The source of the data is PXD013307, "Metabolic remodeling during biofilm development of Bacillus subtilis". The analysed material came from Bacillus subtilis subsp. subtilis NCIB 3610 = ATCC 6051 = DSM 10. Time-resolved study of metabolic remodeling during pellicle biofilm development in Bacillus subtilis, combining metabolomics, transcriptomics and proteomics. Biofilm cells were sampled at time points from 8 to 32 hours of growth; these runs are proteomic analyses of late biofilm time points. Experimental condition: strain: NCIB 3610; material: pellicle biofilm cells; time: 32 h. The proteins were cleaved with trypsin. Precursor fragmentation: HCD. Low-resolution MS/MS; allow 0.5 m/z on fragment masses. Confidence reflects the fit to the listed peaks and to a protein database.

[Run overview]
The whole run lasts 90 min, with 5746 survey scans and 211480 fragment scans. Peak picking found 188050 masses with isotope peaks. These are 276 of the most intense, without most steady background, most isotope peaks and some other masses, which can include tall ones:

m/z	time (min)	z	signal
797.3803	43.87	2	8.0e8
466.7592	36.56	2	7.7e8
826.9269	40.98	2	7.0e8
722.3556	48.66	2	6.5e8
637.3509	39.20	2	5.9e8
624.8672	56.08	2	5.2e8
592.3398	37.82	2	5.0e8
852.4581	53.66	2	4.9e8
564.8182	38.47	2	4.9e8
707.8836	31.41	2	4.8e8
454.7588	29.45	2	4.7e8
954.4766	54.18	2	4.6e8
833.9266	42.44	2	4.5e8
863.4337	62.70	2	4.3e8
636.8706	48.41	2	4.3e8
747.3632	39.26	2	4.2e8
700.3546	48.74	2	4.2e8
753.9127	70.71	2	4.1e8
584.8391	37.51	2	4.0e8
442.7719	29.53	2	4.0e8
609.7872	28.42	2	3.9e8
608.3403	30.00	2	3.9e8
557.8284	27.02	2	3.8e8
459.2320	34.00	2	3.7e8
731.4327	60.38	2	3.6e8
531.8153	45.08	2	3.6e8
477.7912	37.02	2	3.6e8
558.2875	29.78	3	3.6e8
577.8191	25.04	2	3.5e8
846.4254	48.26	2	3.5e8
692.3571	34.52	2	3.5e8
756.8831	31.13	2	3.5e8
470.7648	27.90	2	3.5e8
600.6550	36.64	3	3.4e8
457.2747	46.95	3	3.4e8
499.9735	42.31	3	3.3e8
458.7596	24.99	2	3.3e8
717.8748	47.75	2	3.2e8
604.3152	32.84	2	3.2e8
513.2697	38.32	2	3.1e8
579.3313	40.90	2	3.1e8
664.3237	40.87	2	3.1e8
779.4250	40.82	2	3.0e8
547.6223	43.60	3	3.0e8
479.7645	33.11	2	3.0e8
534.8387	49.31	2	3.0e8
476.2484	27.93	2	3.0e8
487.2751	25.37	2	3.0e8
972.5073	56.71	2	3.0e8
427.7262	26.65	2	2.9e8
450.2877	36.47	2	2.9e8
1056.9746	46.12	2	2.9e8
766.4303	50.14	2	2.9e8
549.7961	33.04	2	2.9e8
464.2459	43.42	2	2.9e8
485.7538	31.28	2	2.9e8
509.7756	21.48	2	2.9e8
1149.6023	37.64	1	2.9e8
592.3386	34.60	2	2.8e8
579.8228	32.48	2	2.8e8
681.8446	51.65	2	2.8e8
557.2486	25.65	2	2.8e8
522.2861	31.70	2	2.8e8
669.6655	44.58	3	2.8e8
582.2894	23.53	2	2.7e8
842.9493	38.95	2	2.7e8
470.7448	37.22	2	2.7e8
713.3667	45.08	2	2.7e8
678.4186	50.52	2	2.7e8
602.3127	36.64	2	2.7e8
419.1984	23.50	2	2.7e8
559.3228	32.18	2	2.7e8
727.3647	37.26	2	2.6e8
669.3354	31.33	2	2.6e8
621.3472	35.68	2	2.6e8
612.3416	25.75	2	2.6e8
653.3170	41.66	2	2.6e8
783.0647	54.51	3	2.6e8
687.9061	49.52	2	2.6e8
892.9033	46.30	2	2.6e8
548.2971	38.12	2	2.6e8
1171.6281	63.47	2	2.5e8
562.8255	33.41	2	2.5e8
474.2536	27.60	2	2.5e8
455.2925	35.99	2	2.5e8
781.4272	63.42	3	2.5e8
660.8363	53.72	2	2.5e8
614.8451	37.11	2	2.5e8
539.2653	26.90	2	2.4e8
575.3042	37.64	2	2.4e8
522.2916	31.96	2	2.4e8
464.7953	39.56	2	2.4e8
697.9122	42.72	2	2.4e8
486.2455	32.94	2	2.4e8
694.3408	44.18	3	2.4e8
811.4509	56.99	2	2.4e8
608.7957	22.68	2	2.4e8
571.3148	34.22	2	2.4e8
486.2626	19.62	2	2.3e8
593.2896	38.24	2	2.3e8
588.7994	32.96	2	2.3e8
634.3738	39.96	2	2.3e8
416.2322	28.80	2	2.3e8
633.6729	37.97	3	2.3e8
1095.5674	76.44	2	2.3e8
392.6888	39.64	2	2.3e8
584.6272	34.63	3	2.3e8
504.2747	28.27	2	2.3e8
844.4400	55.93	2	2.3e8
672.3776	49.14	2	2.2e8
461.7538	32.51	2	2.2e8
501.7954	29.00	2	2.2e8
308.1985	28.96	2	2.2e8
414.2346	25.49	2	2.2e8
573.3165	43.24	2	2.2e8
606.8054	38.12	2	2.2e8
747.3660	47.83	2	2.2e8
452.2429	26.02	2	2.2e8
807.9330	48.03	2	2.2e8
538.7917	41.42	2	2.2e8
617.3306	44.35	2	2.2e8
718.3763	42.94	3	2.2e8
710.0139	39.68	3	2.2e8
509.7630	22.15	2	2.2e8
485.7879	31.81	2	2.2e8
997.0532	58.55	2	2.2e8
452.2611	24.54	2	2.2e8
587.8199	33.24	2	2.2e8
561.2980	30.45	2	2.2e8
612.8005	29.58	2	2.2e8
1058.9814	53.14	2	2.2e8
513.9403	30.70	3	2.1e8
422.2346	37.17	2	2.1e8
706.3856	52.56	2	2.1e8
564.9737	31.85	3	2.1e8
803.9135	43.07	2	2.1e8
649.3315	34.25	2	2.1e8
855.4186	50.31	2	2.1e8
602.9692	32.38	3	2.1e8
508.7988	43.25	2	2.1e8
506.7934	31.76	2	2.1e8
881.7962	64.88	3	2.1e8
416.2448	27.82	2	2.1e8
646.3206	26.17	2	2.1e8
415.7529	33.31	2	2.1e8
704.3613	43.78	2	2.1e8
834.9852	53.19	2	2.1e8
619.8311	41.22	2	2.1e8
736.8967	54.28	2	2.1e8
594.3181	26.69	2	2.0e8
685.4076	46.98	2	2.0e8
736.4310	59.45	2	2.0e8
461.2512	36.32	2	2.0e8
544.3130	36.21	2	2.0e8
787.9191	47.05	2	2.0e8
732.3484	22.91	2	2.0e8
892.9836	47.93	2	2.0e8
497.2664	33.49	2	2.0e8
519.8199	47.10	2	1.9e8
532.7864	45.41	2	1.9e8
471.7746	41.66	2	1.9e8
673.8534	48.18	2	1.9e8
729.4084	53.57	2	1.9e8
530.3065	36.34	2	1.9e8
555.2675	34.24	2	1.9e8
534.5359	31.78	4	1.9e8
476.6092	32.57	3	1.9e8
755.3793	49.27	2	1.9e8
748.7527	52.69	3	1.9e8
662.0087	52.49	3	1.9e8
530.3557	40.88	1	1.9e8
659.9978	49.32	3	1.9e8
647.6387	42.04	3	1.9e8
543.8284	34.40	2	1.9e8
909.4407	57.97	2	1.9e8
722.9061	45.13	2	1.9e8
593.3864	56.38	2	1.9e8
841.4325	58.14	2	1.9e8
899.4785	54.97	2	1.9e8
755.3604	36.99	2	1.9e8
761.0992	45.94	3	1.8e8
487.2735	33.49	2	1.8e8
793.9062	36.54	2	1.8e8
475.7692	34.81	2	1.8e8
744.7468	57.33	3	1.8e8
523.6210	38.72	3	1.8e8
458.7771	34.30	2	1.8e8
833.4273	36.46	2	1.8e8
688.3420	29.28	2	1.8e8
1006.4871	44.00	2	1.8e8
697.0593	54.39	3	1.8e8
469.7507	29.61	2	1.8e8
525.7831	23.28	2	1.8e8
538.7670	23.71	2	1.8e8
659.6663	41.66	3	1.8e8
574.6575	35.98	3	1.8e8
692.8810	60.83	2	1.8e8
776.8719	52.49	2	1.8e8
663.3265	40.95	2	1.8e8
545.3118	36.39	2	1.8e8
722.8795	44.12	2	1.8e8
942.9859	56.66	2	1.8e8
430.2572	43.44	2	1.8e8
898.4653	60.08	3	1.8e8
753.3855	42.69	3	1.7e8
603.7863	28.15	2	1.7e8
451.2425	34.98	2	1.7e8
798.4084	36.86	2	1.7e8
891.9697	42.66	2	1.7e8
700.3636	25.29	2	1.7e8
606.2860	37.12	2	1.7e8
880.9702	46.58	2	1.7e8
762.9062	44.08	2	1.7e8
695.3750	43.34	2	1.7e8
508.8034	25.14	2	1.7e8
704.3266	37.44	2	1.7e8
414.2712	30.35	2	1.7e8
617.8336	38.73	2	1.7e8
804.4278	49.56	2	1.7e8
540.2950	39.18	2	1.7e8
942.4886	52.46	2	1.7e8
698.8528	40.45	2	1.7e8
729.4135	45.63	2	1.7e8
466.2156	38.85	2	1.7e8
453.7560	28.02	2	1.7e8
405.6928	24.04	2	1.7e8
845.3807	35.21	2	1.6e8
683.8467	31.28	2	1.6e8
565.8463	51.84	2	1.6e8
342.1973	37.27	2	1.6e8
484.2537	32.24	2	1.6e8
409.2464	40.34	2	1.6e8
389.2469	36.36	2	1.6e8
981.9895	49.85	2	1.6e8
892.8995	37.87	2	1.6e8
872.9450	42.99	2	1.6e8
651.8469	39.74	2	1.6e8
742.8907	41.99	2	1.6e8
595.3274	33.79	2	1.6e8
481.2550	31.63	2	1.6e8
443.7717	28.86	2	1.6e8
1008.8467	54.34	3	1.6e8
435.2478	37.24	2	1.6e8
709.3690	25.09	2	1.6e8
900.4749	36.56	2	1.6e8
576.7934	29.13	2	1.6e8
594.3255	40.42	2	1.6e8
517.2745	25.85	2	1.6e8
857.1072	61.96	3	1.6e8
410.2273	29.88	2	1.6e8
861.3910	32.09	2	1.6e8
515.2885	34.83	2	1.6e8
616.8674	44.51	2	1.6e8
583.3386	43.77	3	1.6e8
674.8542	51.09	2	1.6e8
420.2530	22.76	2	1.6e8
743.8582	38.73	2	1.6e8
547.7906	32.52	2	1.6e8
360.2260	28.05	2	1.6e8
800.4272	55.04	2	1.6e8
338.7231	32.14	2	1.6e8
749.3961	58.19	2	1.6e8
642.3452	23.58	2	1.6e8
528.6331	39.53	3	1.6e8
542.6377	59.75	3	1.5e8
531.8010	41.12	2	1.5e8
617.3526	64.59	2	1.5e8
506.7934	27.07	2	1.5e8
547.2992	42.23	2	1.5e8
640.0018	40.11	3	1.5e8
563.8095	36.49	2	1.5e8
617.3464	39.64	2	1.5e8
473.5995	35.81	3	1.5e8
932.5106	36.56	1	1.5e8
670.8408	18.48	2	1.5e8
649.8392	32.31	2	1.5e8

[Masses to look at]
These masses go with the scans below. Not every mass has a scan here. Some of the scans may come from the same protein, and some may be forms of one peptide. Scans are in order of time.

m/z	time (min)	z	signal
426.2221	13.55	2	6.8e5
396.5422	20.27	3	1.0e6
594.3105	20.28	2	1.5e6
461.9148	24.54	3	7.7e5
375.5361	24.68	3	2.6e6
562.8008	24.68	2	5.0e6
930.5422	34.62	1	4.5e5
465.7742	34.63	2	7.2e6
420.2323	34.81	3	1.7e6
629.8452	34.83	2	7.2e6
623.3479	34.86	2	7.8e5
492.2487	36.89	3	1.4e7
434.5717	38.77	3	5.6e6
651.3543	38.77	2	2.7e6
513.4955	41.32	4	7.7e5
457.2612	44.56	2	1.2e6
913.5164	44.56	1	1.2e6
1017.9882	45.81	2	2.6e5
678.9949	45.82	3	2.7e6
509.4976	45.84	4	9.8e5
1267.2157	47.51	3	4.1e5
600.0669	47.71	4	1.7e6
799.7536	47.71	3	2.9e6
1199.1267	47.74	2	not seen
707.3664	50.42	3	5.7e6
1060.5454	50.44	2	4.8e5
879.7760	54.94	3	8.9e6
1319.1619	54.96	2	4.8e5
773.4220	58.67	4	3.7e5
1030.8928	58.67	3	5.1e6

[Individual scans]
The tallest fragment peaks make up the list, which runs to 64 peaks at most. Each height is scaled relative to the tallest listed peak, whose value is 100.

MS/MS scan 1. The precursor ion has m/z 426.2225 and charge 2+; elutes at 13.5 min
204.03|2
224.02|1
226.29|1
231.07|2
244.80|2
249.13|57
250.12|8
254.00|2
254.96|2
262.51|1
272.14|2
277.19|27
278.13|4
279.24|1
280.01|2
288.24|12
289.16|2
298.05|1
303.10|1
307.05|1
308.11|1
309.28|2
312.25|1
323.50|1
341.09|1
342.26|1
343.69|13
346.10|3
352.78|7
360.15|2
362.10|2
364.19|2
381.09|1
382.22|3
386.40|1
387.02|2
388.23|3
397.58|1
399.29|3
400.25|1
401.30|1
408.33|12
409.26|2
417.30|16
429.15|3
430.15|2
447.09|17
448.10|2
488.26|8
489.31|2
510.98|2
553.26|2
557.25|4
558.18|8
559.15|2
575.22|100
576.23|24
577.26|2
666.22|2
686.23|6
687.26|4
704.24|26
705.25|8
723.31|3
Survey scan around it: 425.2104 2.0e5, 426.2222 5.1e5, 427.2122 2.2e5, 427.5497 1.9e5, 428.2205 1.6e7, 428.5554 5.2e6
Peaks accounted for: y4 = 488.26, y4++ = 244.80, y5 = 575.22, y5++ = 288.24, y6 = 704.24, b2 = 277.19, b3 = 364.19, y3-H2O = 399.29, y5-H2O = 557.25, y5-NH3 = 558.18, y6-H2O = 686.23, y6-H2O++ = 343.69, b3-H2O = 346.10, a2 = 249.13, y4 13C = 489.31, y5-NH3 13C = 559.15, y5 13C = 576.23
Top hit: FESANRK
Chance of being right: 0.99

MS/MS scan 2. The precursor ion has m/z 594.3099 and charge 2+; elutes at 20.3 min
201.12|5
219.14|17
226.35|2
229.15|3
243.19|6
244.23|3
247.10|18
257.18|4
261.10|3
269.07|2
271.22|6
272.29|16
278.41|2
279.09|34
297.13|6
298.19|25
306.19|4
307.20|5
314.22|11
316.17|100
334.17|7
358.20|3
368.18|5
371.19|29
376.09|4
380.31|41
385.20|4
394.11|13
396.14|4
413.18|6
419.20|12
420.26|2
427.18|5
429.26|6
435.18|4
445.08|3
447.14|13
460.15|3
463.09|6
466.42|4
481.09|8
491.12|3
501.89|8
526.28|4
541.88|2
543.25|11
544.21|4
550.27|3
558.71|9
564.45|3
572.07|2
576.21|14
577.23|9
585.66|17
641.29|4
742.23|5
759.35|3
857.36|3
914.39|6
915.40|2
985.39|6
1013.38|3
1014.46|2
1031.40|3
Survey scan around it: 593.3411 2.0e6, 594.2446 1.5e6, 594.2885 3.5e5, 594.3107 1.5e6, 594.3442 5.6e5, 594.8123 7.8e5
Peaks accounted for: y4 = 543.25, y6++ = 380.31, y10++ = 558.71, b3 = 257.18, b4 = 314.22, b5 = 429.26, b4-NH3 = 297.13, a3 = 229.15, prec-H2O++ = 585.66, y4 13C = 544.21
Top hit: ANAGDTDVLRR
Chance of being right: 0.99

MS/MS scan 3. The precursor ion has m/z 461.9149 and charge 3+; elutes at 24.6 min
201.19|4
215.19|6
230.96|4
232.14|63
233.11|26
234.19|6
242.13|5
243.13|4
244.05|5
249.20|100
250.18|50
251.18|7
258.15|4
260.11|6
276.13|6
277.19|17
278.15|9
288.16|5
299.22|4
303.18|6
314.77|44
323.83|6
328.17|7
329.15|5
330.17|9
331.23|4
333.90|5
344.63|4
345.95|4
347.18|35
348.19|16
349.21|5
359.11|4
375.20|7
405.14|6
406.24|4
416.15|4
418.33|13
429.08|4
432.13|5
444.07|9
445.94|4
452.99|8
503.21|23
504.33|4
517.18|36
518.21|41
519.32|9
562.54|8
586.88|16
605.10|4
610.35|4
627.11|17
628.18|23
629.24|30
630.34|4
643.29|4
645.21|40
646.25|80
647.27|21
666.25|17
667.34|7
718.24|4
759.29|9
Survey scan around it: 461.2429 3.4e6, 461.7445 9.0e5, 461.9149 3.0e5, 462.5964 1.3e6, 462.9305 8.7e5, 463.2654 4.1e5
Peaks accounted for: y3 = 416.15, y4 = 503.21, y5 = 666.25, y10++ = 627.11, y10+++ = 418.33, b2 = 260.11, b6 = 718.24, a2 = 232.14, y4 13C = 504.33, y5 13C = 667.34
Top hit: MKESELYSLRK
Chance of being right: 0.95

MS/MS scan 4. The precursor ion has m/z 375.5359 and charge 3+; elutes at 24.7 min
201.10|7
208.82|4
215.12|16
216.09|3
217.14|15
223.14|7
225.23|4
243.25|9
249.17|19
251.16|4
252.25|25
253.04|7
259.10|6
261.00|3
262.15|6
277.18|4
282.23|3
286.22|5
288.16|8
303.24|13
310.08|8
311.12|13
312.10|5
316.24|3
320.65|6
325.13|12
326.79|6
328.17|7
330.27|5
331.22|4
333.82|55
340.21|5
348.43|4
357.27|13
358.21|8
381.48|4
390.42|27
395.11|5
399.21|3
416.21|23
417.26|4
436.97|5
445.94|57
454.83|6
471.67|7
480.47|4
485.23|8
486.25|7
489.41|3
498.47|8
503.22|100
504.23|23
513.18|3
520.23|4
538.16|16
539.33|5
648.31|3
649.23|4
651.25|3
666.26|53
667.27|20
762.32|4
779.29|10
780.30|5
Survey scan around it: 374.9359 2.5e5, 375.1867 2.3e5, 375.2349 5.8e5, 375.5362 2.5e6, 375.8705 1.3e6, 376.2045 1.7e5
Relative to scan 3, this peptide measures about 259.14 Da lighter. Shared peaks include that scan's y3, y4 and y5.
Peaks accounted for: y2 = 303.24, y3 = 416.21, y4 = 503.22, y4++ = 252.25, y5 = 666.26, y5++ = 333.82, y6 = 779.29, y6++ = 390.42, y8++ = 498.47, b2 = 217.14, y4-H2O = 485.23, y4-H2O++ = 243.25, y7-H2O++ = 445.94, y3 13C = 417.26, y4 13C = 504.23, y5 13C = 667.27, y6 13C = 780.30
Top hit: ESELYSLRK
Chance of being right: 0.99

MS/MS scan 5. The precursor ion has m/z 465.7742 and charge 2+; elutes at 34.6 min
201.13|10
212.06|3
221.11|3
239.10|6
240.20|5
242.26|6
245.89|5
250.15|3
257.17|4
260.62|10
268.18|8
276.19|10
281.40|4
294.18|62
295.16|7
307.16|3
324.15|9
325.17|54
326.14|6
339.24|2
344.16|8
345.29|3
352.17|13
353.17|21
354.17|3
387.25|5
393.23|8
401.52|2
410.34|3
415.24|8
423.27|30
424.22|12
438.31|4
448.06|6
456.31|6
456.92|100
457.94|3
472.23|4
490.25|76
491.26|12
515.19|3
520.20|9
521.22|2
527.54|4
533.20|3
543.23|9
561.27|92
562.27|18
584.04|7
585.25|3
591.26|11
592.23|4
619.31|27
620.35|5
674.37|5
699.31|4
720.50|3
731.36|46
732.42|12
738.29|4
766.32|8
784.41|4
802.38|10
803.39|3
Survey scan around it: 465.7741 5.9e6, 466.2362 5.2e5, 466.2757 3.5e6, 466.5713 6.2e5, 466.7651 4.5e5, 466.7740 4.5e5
Peaks accounted for: y2 = 294.18, y3 = 393.23, y4 = 490.25, y5 = 561.27, y6 = 674.37, y7 = 731.36, y8 = 802.38, b3 = 257.17, b8 = 784.41, y2-H2O = 276.19, y4-H2O = 472.23, y5-H2O = 543.23, b3-H2O = 239.10, b4-H2O = 352.17, b4-NH3 = 353.17, b5-H2O = 423.27, b6-H2O = 520.20, b7-H2O = 619.31, b8-H2O = 766.32, prec-H2O++ = 456.92, b4-NH3 13C = 354.17, y4 13C = 491.26, y5 13C = 562.27, y7 13C = 732.42, y8 13C = 803.39
Top hit: QAGIAPVFK
Chance of being right: 0.99

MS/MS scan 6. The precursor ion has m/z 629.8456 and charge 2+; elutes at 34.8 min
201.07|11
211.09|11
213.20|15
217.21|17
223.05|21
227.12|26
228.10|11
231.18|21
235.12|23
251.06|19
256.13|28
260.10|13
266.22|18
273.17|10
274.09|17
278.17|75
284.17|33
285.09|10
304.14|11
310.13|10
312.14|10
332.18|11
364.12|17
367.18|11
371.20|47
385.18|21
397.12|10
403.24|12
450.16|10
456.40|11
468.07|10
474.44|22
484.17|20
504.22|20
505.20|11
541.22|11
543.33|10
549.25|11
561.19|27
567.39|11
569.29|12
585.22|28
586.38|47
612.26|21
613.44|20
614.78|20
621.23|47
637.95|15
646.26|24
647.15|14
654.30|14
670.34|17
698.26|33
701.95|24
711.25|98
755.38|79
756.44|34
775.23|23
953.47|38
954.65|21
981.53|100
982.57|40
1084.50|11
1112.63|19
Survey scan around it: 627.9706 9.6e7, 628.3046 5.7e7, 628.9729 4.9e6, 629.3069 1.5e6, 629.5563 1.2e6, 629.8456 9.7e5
Peaks accounted for: y2 = 278.17, y4 = 504.22, y5 = 561.19, y7 = 775.23, b2 = 256.13, b3 = 371.20, b4 = 484.17, b5 = 585.22, b6 = 698.26, b7 = 755.38, b9 = 981.53, b10 = 1112.63, y2-H2O = 260.10, a6 = 670.34, y10-H2O or a10 = 1084.50, b7 13C = 756.44, b9 13C = 982.57
Top hit: RVDITLGPEMK
Chance of being right: 0.99

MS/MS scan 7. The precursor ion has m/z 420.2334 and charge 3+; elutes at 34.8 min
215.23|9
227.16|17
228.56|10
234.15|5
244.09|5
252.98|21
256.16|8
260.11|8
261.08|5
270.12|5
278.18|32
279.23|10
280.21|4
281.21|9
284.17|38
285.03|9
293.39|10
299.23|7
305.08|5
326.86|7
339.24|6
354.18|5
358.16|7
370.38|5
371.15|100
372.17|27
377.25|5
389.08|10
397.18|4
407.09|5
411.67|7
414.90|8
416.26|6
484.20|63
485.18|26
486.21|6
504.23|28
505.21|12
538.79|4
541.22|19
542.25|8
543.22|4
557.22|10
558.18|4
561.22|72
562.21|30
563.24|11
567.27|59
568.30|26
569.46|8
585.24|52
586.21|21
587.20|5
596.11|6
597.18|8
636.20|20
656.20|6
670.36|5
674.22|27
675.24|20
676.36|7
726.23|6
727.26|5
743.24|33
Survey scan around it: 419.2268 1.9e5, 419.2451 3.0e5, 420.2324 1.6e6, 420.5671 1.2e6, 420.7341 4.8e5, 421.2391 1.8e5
Same neutral mass as scan 6, at another charge and at about the same time. The peaks in common include scan 6's b2, b3, b4, b5, y2, y4 and y5.
Peaks accounted for: y2 = 278.18, y3 = 407.09, y4 = 504.23, y5 = 561.22, y5++ = 281.21, y6 = 674.22, b2 = 256.16, b3 = 371.15, b4 = 484.20, b5 = 585.24, b5++ = 293.39, b10++ = 557.22, y2-H2O = 260.11, b5-H2O = 567.27, b5-H2O++ = 284.17, b3 13C = 372.17, b4 13C = 485.18, y4 13C = 505.21, y5 13C = 562.21, b5-H2O 13C = 568.30, b5 13C = 586.21
Top hit: RVDITLGPEMK
Chance of being right: 0.99

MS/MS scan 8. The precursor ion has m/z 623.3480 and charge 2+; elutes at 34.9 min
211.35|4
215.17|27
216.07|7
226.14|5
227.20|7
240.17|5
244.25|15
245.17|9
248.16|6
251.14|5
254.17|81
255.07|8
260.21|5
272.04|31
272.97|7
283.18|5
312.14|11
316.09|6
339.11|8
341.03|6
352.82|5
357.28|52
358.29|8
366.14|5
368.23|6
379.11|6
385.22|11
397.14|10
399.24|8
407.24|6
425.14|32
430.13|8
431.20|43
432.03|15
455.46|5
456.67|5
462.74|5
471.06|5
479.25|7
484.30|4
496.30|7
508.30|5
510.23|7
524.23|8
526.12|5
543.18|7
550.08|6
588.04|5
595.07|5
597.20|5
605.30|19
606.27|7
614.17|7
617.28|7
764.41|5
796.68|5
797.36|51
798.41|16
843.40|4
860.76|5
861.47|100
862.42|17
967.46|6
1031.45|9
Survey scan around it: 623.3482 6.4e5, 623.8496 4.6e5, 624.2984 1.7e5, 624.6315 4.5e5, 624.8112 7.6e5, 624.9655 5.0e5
Peaks accounted for: y2 = 248.16, y6 = 617.28, y7 = 764.41, y8 = 861.47, y8++ = 431.20, y10 = 1031.45, b2 = 215.17, b3 = 272.04, b4 = 385.22, y8-H2O = 843.40, b3-H2O = 254.17, b8-NH3 = 797.36, a3 = 244.25, a4 = 357.28, b8-NH3 13C = 798.41, y8 13C = 862.42
Top hit: ITGIPM(+15.99)ANLATK
Chance of being right: 0.99

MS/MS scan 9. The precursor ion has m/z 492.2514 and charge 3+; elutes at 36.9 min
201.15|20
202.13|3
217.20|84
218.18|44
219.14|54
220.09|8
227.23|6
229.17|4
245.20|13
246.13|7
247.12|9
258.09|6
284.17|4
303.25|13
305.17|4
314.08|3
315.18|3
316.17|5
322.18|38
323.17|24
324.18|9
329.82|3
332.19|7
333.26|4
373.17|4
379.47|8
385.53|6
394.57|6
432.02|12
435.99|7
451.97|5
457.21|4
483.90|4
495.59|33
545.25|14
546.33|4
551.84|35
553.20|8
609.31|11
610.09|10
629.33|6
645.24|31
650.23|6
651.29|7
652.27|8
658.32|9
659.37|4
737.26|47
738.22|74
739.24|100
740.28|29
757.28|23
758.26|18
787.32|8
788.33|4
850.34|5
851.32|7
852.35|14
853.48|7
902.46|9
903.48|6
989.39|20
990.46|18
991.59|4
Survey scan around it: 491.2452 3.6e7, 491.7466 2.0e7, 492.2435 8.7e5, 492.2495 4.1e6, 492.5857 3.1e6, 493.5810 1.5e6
Peaks accounted for: y2 = 303.25, y3 = 432.02, y4 = 545.25, y5 = 658.32, y6 = 787.32, y7 = 902.46, y7++ = 451.97, y8 = 989.39, y8++ = 495.59, y9++ = 551.84, y10++ = 609.31, y11++ = 645.24, b3 = 258.09, b4 = 373.17, y4 13C = 546.33, y5 13C = 659.37, y6 13C = 788.33, y7 13C = 903.48
Top hit: DAADISDELLEKR
Chance of being right: 0.99

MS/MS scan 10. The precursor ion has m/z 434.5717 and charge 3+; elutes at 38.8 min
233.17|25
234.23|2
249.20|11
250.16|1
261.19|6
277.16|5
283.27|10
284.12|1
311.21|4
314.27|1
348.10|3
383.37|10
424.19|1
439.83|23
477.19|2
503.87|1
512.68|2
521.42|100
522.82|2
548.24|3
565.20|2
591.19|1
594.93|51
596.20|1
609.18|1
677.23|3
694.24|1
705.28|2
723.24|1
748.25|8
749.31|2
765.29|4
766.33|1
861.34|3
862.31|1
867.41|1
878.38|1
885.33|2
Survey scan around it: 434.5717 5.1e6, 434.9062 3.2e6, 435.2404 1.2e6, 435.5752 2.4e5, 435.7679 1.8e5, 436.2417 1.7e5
Peaks accounted for: y4 = 565.20, y4++ = 283.27, y6 = 765.29, y6++ = 383.37, y7++ = 439.83, y8++ = 521.42, y9++ = 594.93, b2 = 261.19, y4-NH3 = 548.24, y5-NH3 = 677.23, y6-NH3 = 748.25, y7-NH3 = 861.34, a2 = 233.17, y6-NH3 13C = 749.31, y6 13C = 766.33, y7-NH3 13C = 862.31
Top hit: LFYLAEAYRR
Chance of being right: 0.99

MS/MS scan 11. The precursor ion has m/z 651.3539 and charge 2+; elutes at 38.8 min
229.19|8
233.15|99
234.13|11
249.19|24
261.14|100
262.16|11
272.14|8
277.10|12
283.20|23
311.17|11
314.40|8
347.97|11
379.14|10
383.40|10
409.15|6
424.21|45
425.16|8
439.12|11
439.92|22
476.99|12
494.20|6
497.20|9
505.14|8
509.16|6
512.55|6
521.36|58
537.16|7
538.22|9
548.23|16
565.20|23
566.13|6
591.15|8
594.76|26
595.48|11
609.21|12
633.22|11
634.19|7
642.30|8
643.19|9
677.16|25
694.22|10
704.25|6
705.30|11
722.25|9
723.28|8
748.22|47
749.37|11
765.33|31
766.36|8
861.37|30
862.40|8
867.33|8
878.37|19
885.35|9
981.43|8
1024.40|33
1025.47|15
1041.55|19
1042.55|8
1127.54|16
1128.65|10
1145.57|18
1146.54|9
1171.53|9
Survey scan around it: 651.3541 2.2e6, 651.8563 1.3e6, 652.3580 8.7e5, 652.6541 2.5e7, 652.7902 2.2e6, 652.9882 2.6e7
Same neutral mass as scan 10, at another charge and at about the same time. Recurring here: scan 10's b2, y4, y6, y6++, y7++, y8++ and y9++.
Peaks accounted for: y3 = 494.20, y4 = 565.20, y5 = 694.22, y6 = 765.33, y6++ = 383.40, y7 = 878.37, y7++ = 439.92, y8 = 1041.55, y8++ = 521.36, y9++ = 594.76, b2 = 261.14, b3 = 424.21, b4 = 537.16, b9 = 1127.54, y4-NH3 = 548.23, y7-NH3 = 861.37, y9-NH3 = 1171.53, a2 = 233.15, a4 = 509.16, prec-H2O++ = 642.30, b3 13C = 425.16, y4 13C = 566.13, y6 13C = 766.36, y7-NH3 13C = 862.40, y8 13C = 1042.55, b9 13C = 1128.65
Top hit: LFYLAEAYRR
Chance of being right: 0.99

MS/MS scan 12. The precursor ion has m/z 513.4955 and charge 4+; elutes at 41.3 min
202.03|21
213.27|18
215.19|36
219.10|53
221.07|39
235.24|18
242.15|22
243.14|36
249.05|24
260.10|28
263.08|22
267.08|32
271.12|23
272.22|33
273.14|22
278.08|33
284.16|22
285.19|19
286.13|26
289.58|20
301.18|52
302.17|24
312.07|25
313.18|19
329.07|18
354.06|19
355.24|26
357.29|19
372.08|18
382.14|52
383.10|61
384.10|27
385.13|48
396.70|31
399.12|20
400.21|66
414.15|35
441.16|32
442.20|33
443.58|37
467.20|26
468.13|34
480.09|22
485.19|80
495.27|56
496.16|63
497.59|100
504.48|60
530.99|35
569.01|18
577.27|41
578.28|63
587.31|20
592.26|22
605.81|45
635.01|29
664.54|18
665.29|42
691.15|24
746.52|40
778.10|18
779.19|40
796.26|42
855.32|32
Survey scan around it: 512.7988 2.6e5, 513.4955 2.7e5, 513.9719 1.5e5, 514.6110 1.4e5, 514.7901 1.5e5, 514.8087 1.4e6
Peaks accounted for: y2 = 278.08, y3 = 441.16, y4 = 578.28, y7++ = 467.20, y10++ = 665.29, y11++ = 746.52, y12++ = 796.26, b2 = 219.10, b8++ = 495.27, b14+++ = 592.26, y2-H2O = 260.10
Top hit: AM(+15.99)EIVYHEEELLHYMK
Chance of being right: 0.99

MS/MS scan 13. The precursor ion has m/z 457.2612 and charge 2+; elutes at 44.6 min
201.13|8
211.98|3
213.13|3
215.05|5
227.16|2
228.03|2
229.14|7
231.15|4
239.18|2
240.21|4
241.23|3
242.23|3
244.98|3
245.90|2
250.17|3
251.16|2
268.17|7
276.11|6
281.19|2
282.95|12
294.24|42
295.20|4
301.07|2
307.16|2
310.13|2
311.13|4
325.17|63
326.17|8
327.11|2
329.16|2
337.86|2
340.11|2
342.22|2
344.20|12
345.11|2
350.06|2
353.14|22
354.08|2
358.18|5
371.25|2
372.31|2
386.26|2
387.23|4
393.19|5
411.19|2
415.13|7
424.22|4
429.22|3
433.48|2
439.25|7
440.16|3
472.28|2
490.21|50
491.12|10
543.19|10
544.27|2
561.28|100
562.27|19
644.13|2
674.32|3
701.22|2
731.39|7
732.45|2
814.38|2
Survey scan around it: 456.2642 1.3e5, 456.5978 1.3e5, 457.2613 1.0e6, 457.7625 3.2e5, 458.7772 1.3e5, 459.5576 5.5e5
Compared with scan 5, the neutral mass is about 17.03 Da lighter. Shared peaks include that scan's y2, y3, y4, y5, y6 and y7.
Peaks accounted for: y2 = 294.24, y3 = 393.19, y4 = 490.21, y5 = 561.28, y6 = 674.32, y7 = 731.39, b4 = 353.14, b5 = 424.22, y2-H2O = 276.11, y5-H2O = 543.19, a3 = 211.98, a4 = 325.17, b4 13C = 354.08, y4 13C = 491.12, y5 13C = 562.27, y7 13C = 732.45
Top hit: (-17.03)-QAGIAPVFK
Chance of being right: 0.99

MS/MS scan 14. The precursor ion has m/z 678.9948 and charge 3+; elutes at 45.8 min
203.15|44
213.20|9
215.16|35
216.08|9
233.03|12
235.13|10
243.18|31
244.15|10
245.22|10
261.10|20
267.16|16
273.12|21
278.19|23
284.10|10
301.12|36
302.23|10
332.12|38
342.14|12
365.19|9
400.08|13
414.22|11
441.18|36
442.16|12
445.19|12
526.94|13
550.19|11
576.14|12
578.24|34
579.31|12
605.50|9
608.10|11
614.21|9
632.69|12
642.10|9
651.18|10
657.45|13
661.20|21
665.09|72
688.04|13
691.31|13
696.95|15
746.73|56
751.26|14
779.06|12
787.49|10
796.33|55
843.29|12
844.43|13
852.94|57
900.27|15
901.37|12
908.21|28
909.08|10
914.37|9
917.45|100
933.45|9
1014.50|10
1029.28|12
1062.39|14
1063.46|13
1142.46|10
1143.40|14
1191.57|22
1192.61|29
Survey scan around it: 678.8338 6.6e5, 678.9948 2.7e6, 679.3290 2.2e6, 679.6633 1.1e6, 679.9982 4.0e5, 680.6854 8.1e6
Relative to scan 12, the neutral mass is about 15.99 Da lighter. Recurring here: that scan's y2, y3, y4, y10++, y11++ and y12++. Shifted by that mass: that scan's b2 to 203.15.
Peaks accounted for: y2 = 278.19, y3 = 441.18, y4 = 578.24, y5 = 691.31, y7 = 933.45, y8 = 1062.39, y9 = 1191.57, y10++ = 665.09, y11++ = 746.73, y12++ = 796.33, y14++ = 917.45, b2 = 203.15, b3 = 332.12, b4 = 445.19, b7 = 844.43, y2-NH3 = 261.10, y3 13C = 442.16, y4 13C = 579.31
Top hit: AMEIVYHEEELLHYMK
Chance of being right: 0.99

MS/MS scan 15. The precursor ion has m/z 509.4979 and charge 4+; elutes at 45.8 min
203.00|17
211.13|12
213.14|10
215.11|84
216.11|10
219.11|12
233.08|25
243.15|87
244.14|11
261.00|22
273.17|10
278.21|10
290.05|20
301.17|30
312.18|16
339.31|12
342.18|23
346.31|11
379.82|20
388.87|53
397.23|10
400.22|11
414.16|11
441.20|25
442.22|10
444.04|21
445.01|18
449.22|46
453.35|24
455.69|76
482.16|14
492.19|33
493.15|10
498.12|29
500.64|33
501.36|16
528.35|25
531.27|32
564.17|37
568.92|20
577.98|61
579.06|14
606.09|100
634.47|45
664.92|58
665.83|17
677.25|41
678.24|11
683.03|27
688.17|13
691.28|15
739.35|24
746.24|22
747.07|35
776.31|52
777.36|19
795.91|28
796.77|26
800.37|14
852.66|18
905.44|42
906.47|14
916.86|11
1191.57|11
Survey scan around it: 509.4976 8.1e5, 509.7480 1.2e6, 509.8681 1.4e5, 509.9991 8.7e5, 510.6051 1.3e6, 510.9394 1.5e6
Same neutral mass as scan 14, at another charge and at about the same time. Shared peaks include that scan's y2, y3, y4, y5, y9, y10++, y11++ and y12++.
Peaks accounted for: y2 = 278.21, y3 = 441.20, y4 = 577.98, y5 = 691.28, y5++ = 346.31, y9 = 1191.57, y10++ = 664.92, y11++ = 746.24, y11+++ = 498.12, y12++ = 795.91, y12+++ = 531.27, y13++ = 852.66, y13+++ = 568.92, y14++ = 916.86, b2 = 203.00, y3 13C = 442.22, y4 13C = 579.06
Top hit: AMEIVYHEEELLHYMK
Chance of being right: 0.99

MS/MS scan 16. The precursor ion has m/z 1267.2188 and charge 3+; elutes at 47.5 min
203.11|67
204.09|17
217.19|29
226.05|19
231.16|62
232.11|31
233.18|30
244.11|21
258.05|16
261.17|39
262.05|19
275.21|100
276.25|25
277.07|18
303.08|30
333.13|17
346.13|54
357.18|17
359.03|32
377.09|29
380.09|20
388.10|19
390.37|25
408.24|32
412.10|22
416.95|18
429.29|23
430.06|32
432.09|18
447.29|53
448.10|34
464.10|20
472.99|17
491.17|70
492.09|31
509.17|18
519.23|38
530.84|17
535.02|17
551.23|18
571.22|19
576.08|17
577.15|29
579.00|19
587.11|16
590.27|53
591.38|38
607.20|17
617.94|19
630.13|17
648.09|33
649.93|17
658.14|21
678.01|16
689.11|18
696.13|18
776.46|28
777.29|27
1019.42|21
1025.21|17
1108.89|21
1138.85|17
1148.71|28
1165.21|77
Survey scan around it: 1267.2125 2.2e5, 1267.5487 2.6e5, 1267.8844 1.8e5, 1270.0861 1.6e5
Peaks accounted for: y2 = 275.21, y3 = 390.37, y4 = 491.17, y5 = 590.27, y7 = 776.46, y9 = 1019.42, y10 = 1148.71, b2 = 231.16, b3 = 346.13, b4 = 447.29, b5 = 607.20, b9 = 1025.21, a2 = 203.11, y4 13C = 492.09
Top hit: MVDTC(+57.02)AAEFESETPYFYSTYEEENESVVTDKK isolated at M+1
Chance of being right: 0.90

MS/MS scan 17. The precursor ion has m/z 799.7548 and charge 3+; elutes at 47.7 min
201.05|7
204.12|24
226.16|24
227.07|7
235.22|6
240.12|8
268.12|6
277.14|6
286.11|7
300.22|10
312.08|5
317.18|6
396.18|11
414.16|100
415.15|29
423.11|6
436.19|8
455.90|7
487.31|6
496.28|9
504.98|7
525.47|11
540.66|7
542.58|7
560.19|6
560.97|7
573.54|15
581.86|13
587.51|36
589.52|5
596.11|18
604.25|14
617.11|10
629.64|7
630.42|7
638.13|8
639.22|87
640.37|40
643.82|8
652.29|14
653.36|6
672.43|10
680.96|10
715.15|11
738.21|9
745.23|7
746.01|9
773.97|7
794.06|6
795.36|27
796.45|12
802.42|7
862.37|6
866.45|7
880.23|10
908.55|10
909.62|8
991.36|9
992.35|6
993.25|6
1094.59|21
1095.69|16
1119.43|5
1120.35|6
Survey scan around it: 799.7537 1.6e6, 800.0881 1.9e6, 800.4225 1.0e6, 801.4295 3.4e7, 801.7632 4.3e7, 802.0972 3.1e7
Peaks accounted for: y2 = 204.12, y3 = 317.18, y4 = 414.16, y6 = 639.22, y7 = 738.21, y8 = 795.36, y9 = 908.55, y11 = 1094.59, y12++ = 604.25, b2 = 201.05, b6 = 715.15, b7 = 862.37, b8 = 991.36, b8++ = 496.28, b9 = 1119.43, b9++ = 560.19, b11++ = 652.29, b12++ = 680.96, b16++ = 880.23, y3-NH3 = 300.22, y4-H2O = 396.18, b10++ or y12-NH3++ = 596.11, y4 13C = 415.15, y6 13C = 640.37, y8 13C = 796.45, y11 13C = 1095.69
Top hit: AEDRDKFEQALGELGVPQPLGK
Chance of being right: 0.99

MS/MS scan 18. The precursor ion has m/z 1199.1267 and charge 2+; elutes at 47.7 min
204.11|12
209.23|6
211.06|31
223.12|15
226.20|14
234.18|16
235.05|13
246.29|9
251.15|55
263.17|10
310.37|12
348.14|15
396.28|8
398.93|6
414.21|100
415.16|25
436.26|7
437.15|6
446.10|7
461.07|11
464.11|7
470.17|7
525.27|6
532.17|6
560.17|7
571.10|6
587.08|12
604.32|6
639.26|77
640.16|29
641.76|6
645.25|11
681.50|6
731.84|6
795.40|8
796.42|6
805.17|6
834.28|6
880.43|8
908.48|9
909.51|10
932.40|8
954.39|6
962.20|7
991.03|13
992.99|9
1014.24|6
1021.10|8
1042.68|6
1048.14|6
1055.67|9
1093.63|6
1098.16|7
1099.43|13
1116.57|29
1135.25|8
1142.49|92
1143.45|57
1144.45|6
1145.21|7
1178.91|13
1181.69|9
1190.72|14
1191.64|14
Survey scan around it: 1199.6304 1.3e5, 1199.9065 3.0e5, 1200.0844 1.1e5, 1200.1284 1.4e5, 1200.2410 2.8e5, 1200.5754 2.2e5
The same neutral mass as scan 17, at another charge and at about the same time. Shared peaks include scan 17's y2, y4, y6, y8, y9 and y12++.
Peaks accounted for: y2 = 204.11, y4 = 414.21, y6 = 639.26, y8 = 795.40, y9 = 908.48, y12++ = 604.32, b5 = 587.08, y4-H2O = 396.28, y5-NH3 = 525.27, a7 = 834.28, y4 13C = 415.16, y6 13C = 640.16
Top hit: AEDRDKFEQALGELGVPQPLGK
Chance of being right: 0.90

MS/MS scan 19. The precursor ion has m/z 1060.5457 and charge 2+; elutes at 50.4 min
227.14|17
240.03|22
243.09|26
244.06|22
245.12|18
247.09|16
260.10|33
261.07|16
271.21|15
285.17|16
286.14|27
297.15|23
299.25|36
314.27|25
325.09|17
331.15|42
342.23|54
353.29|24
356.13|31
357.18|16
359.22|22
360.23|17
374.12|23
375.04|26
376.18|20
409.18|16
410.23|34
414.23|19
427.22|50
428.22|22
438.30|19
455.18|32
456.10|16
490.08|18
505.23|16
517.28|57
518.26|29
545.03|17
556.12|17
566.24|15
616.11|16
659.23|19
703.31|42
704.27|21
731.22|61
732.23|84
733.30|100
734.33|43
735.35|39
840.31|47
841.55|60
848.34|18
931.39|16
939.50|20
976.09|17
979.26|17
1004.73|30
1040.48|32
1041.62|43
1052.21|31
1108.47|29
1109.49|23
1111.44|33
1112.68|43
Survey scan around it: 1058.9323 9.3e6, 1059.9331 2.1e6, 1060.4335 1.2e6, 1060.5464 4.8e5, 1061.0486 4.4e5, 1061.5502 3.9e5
Peaks accounted for: y2 = 260.10, y3 = 331.15, y4 = 517.28, y6 = 703.31, y7 = 840.31, y8 = 939.50, y9 = 1040.48, y10 = 1111.44, b4 = 356.13, b5 = 455.18, b7 = 731.22, y2-NH3 = 243.09, b6-H2O = 566.24, a3 = 271.21, a5 = 427.22, a6 or y10++ = 556.12, y6 13C = 704.27
Top hit: IGQGVEFDYATVHSVWAIK
Chance of being right: 0.99

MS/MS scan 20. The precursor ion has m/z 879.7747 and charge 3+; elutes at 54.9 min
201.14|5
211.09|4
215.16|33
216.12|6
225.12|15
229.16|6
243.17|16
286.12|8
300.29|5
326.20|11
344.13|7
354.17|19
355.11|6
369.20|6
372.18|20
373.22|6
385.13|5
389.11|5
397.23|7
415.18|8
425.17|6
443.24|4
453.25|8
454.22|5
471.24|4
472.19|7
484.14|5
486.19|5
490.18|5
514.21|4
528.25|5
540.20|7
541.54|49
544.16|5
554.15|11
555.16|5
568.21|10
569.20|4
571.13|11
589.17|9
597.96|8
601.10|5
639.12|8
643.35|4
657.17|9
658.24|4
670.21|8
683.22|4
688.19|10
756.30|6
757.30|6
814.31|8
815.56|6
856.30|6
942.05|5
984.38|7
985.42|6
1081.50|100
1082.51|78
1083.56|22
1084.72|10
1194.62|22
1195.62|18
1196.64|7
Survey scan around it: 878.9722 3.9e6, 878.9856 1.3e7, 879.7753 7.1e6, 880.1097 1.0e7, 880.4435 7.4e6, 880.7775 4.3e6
Peaks accounted for: y4 = 554.15, y5 = 683.22, y6 = 814.31, y8 = 984.38, y9 = 1081.50, y10 = 1194.62, y10++ = 597.96, b2 = 243.17, b3 = 372.18, b4 = 471.24, b6 = 657.17, b7 = 756.30, y2-H2O = 286.12, b2-H2O = 225.12, b3-H2O = 354.17, b4-H2O = 453.25, b5-H2O = 568.21, a2 = 215.16, a3 = 344.13, a4 = 443.24, y14+++ or y9++ = 541.54, y12-H2O++ or y12-NH3++ = 688.19, b3-H2O 13C = 355.11, b3 13C = 373.22, y4 13C = 555.16, b5-H2O 13C = 569.20, b6 13C = 658.24, y9 13C = 1082.51, y10 13C = 1195.62
Top hit: EIEVDAVSDGETVVIPGIMEHIER
Chance of being right: 0.90

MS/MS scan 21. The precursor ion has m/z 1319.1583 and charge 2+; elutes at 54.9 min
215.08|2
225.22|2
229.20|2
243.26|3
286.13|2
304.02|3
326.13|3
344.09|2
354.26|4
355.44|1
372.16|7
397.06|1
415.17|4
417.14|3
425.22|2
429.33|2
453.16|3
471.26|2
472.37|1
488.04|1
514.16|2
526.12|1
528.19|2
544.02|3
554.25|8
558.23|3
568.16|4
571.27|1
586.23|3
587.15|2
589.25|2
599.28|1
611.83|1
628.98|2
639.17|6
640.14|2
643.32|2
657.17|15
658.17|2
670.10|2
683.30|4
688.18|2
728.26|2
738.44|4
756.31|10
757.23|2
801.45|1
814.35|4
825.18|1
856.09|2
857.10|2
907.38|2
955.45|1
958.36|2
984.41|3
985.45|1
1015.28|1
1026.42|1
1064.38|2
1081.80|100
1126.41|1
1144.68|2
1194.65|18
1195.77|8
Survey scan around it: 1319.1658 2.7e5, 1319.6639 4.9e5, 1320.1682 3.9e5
Same neutral mass as scan 20, at another charge and at about the same time. Recurring here: that scan's b4, b6, b7, y4, y5, y6, y8 and y10.
Peaks accounted for: y2 = 304.02, y3 = 417.14, y4 = 554.25, y5 = 683.30, y6 = 814.35, y8 = 984.41, y10 = 1194.65, b3 = 372.16, b4 = 471.26, b5 = 586.23, b6 = 657.17, b7 = 756.31, b9 = 958.36, b2-H2O = 225.22, b3-H2O = 354.26, b4-H2O = 453.16, b5-H2O = 568.16, b6-H2O = 639.17, a2 = 215.08, a3 = 344.09, a5 = 558.23, a7 = 728.26, b3-H2O 13C = 355.44, b5 13C = 587.15, b6-H2O 13C = 640.14, b6 13C = 658.17, b7 13C = 757.23, y8 13C = 985.45, y10 13C = 1195.77
Top hit: EIEVDAVSDGETVVIPGIMEHIER
Chance of being right: 0.99

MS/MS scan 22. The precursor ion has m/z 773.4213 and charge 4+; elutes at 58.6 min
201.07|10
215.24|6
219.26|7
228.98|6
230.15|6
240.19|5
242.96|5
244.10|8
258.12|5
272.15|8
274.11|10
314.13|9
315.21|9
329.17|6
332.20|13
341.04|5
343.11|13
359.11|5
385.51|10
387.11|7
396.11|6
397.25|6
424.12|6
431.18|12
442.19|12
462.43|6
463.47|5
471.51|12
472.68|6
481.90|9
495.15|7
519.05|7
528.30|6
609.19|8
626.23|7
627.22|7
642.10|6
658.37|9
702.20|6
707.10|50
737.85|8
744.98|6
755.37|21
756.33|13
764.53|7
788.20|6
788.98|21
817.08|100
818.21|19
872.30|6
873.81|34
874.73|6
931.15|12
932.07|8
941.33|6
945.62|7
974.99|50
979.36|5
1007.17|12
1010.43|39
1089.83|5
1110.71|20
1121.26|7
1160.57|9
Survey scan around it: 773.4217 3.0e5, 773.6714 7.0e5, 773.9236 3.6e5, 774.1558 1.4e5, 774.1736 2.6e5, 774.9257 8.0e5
Peaks accounted for: y11++ = 609.19, y12++ = 658.37, y13++ = 707.10, y15++ = 817.08, y16++ = 873.81, y17++ = 931.15, y18++ = 974.99, y19++ = 1010.43, b3 = 274.11, b7 = 702.20, y3-NH3 = 272.15, b4-H2O = 343.11, b5-H2O = 442.19, b8-H2O = 755.37, b8-H2O 13C = 756.33
Top hit: TATSVNQAVSIASDIGYPVLVRPSYVLGGR
Chance of being right: 0.90

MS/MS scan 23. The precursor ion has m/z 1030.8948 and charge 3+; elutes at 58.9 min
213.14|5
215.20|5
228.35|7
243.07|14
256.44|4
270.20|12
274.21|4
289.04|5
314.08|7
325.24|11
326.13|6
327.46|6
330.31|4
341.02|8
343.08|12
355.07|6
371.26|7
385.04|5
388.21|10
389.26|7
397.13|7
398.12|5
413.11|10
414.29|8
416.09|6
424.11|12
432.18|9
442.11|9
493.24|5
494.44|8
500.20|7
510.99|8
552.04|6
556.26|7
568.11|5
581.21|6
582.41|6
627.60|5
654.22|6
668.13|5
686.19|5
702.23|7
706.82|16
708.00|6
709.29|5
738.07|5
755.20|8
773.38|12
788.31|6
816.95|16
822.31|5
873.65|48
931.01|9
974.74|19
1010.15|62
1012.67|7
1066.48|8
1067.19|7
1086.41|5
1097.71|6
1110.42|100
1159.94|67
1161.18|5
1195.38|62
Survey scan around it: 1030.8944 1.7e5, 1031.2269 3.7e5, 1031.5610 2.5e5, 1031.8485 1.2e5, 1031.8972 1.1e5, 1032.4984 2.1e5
Same neutral mass as scan 22, at another charge and at about the same time. The peaks in common include scan 22's b3, b7, y13++, y15++, y16++, y17++, y18++ and y19++.
Peaks accounted for: y3 = 289.04, y13++ = 706.82, y15++ = 816.95, y16++ = 873.65, y17++ = 931.01, y18++ = 974.74, y19++ = 1010.15, y21++ = 1110.42, y22++ = 1159.94, y23++ = 1195.38, b3 = 274.21, b7 = 702.23, b8 = 773.38, y2-NH3 = 215.20, b4-H2O = 343.08, b5-H2O = 442.11, b6-H2O = 556.26, a5 = 432.18
Top hit: TATSVNQAVSIASDIGYPVLVRPSYVLGGR
Chance of being right: 0.90

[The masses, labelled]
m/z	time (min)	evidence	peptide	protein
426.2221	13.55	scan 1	FESANRK	pyrAB
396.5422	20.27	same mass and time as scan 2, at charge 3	ANAGDTDVLRR	pyrAB
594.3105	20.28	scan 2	ANAGDTDVLRR	pyrAB
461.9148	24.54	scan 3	MKESELYSLRK	pyrAB
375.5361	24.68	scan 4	ESELYSLRK	pyrAB
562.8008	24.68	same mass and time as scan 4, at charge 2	ESELYSLRK	pyrAB
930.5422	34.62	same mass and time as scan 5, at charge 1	QAGIAPVFK	pyrAB
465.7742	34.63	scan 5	QAGIAPVFK	pyrAB
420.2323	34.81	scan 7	RVDITLGPEMK	pyrAB
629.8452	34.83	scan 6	RVDITLGPEMK	pyrAB
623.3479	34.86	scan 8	ITGIPM(+15.99)ANLATK	pyrAB
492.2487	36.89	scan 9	DAADISDELLEKR	pyrAB
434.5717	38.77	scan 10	LFYLAEAYRR	pyrAB
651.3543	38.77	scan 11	LFYLAEAYRR	pyrAB
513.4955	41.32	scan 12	AM(+15.99)EIVYHEEELLHYMK	pyrAB
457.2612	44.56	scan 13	(-17.03)-QAGIAPVFK	pyrAB
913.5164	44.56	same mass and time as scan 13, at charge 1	(-17.03)-QAGIAPVFK	pyrAB
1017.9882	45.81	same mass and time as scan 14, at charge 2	AMEIVYHEEELLHYMK	pyrAB
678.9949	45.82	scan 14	AMEIVYHEEELLHYMK	pyrAB
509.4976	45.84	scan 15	AMEIVYHEEELLHYMK	pyrAB
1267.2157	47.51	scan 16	MVDTC(+57.02)AAEFESETPYFYSTYEEENESVVTDKK isolated at M+1	pyrAB
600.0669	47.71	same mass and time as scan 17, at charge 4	AEDRDKFEQALGELGVPQPLGK	pyrAB
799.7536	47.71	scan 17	AEDRDKFEQALGELGVPQPLGK	pyrAB
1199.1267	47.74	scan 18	AEDRDKFEQALGELGVPQPLGK	pyrAB
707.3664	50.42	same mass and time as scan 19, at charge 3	IGQGVEFDYATVHSVWAIK	pyrAB
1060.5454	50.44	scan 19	IGQGVEFDYATVHSVWAIK	pyrAB
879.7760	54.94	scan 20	EIEVDAVSDGETVVIPGIMEHIER	pyrAB
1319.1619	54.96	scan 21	EIEVDAVSDGETVVIPGIMEHIER	pyrAB
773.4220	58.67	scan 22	TATSVNQAVSIASDIGYPVLVRPSYVLGGR	pyrAB
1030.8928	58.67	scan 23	TATSVNQAVSIASDIGYPVLVRPSYVLGGR	pyrAB

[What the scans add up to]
- Scans 1, 2, 3, 4, 5, 6, 7, 8, 9, 10, 11, 12, 13, 14, 15, 16, 17, 18, 19, 20, 21, 22 and 23: 15 peptides of Carbamoyl phosphate synthase pyrimidine-specific large chain (pyrAB, P25994). These scans cover residues 365-371, 411-423, 432-441, 474-484, 501-552, 564-582, 664-731, 752-775, 847-858 and 895-905 of its 1071 residues.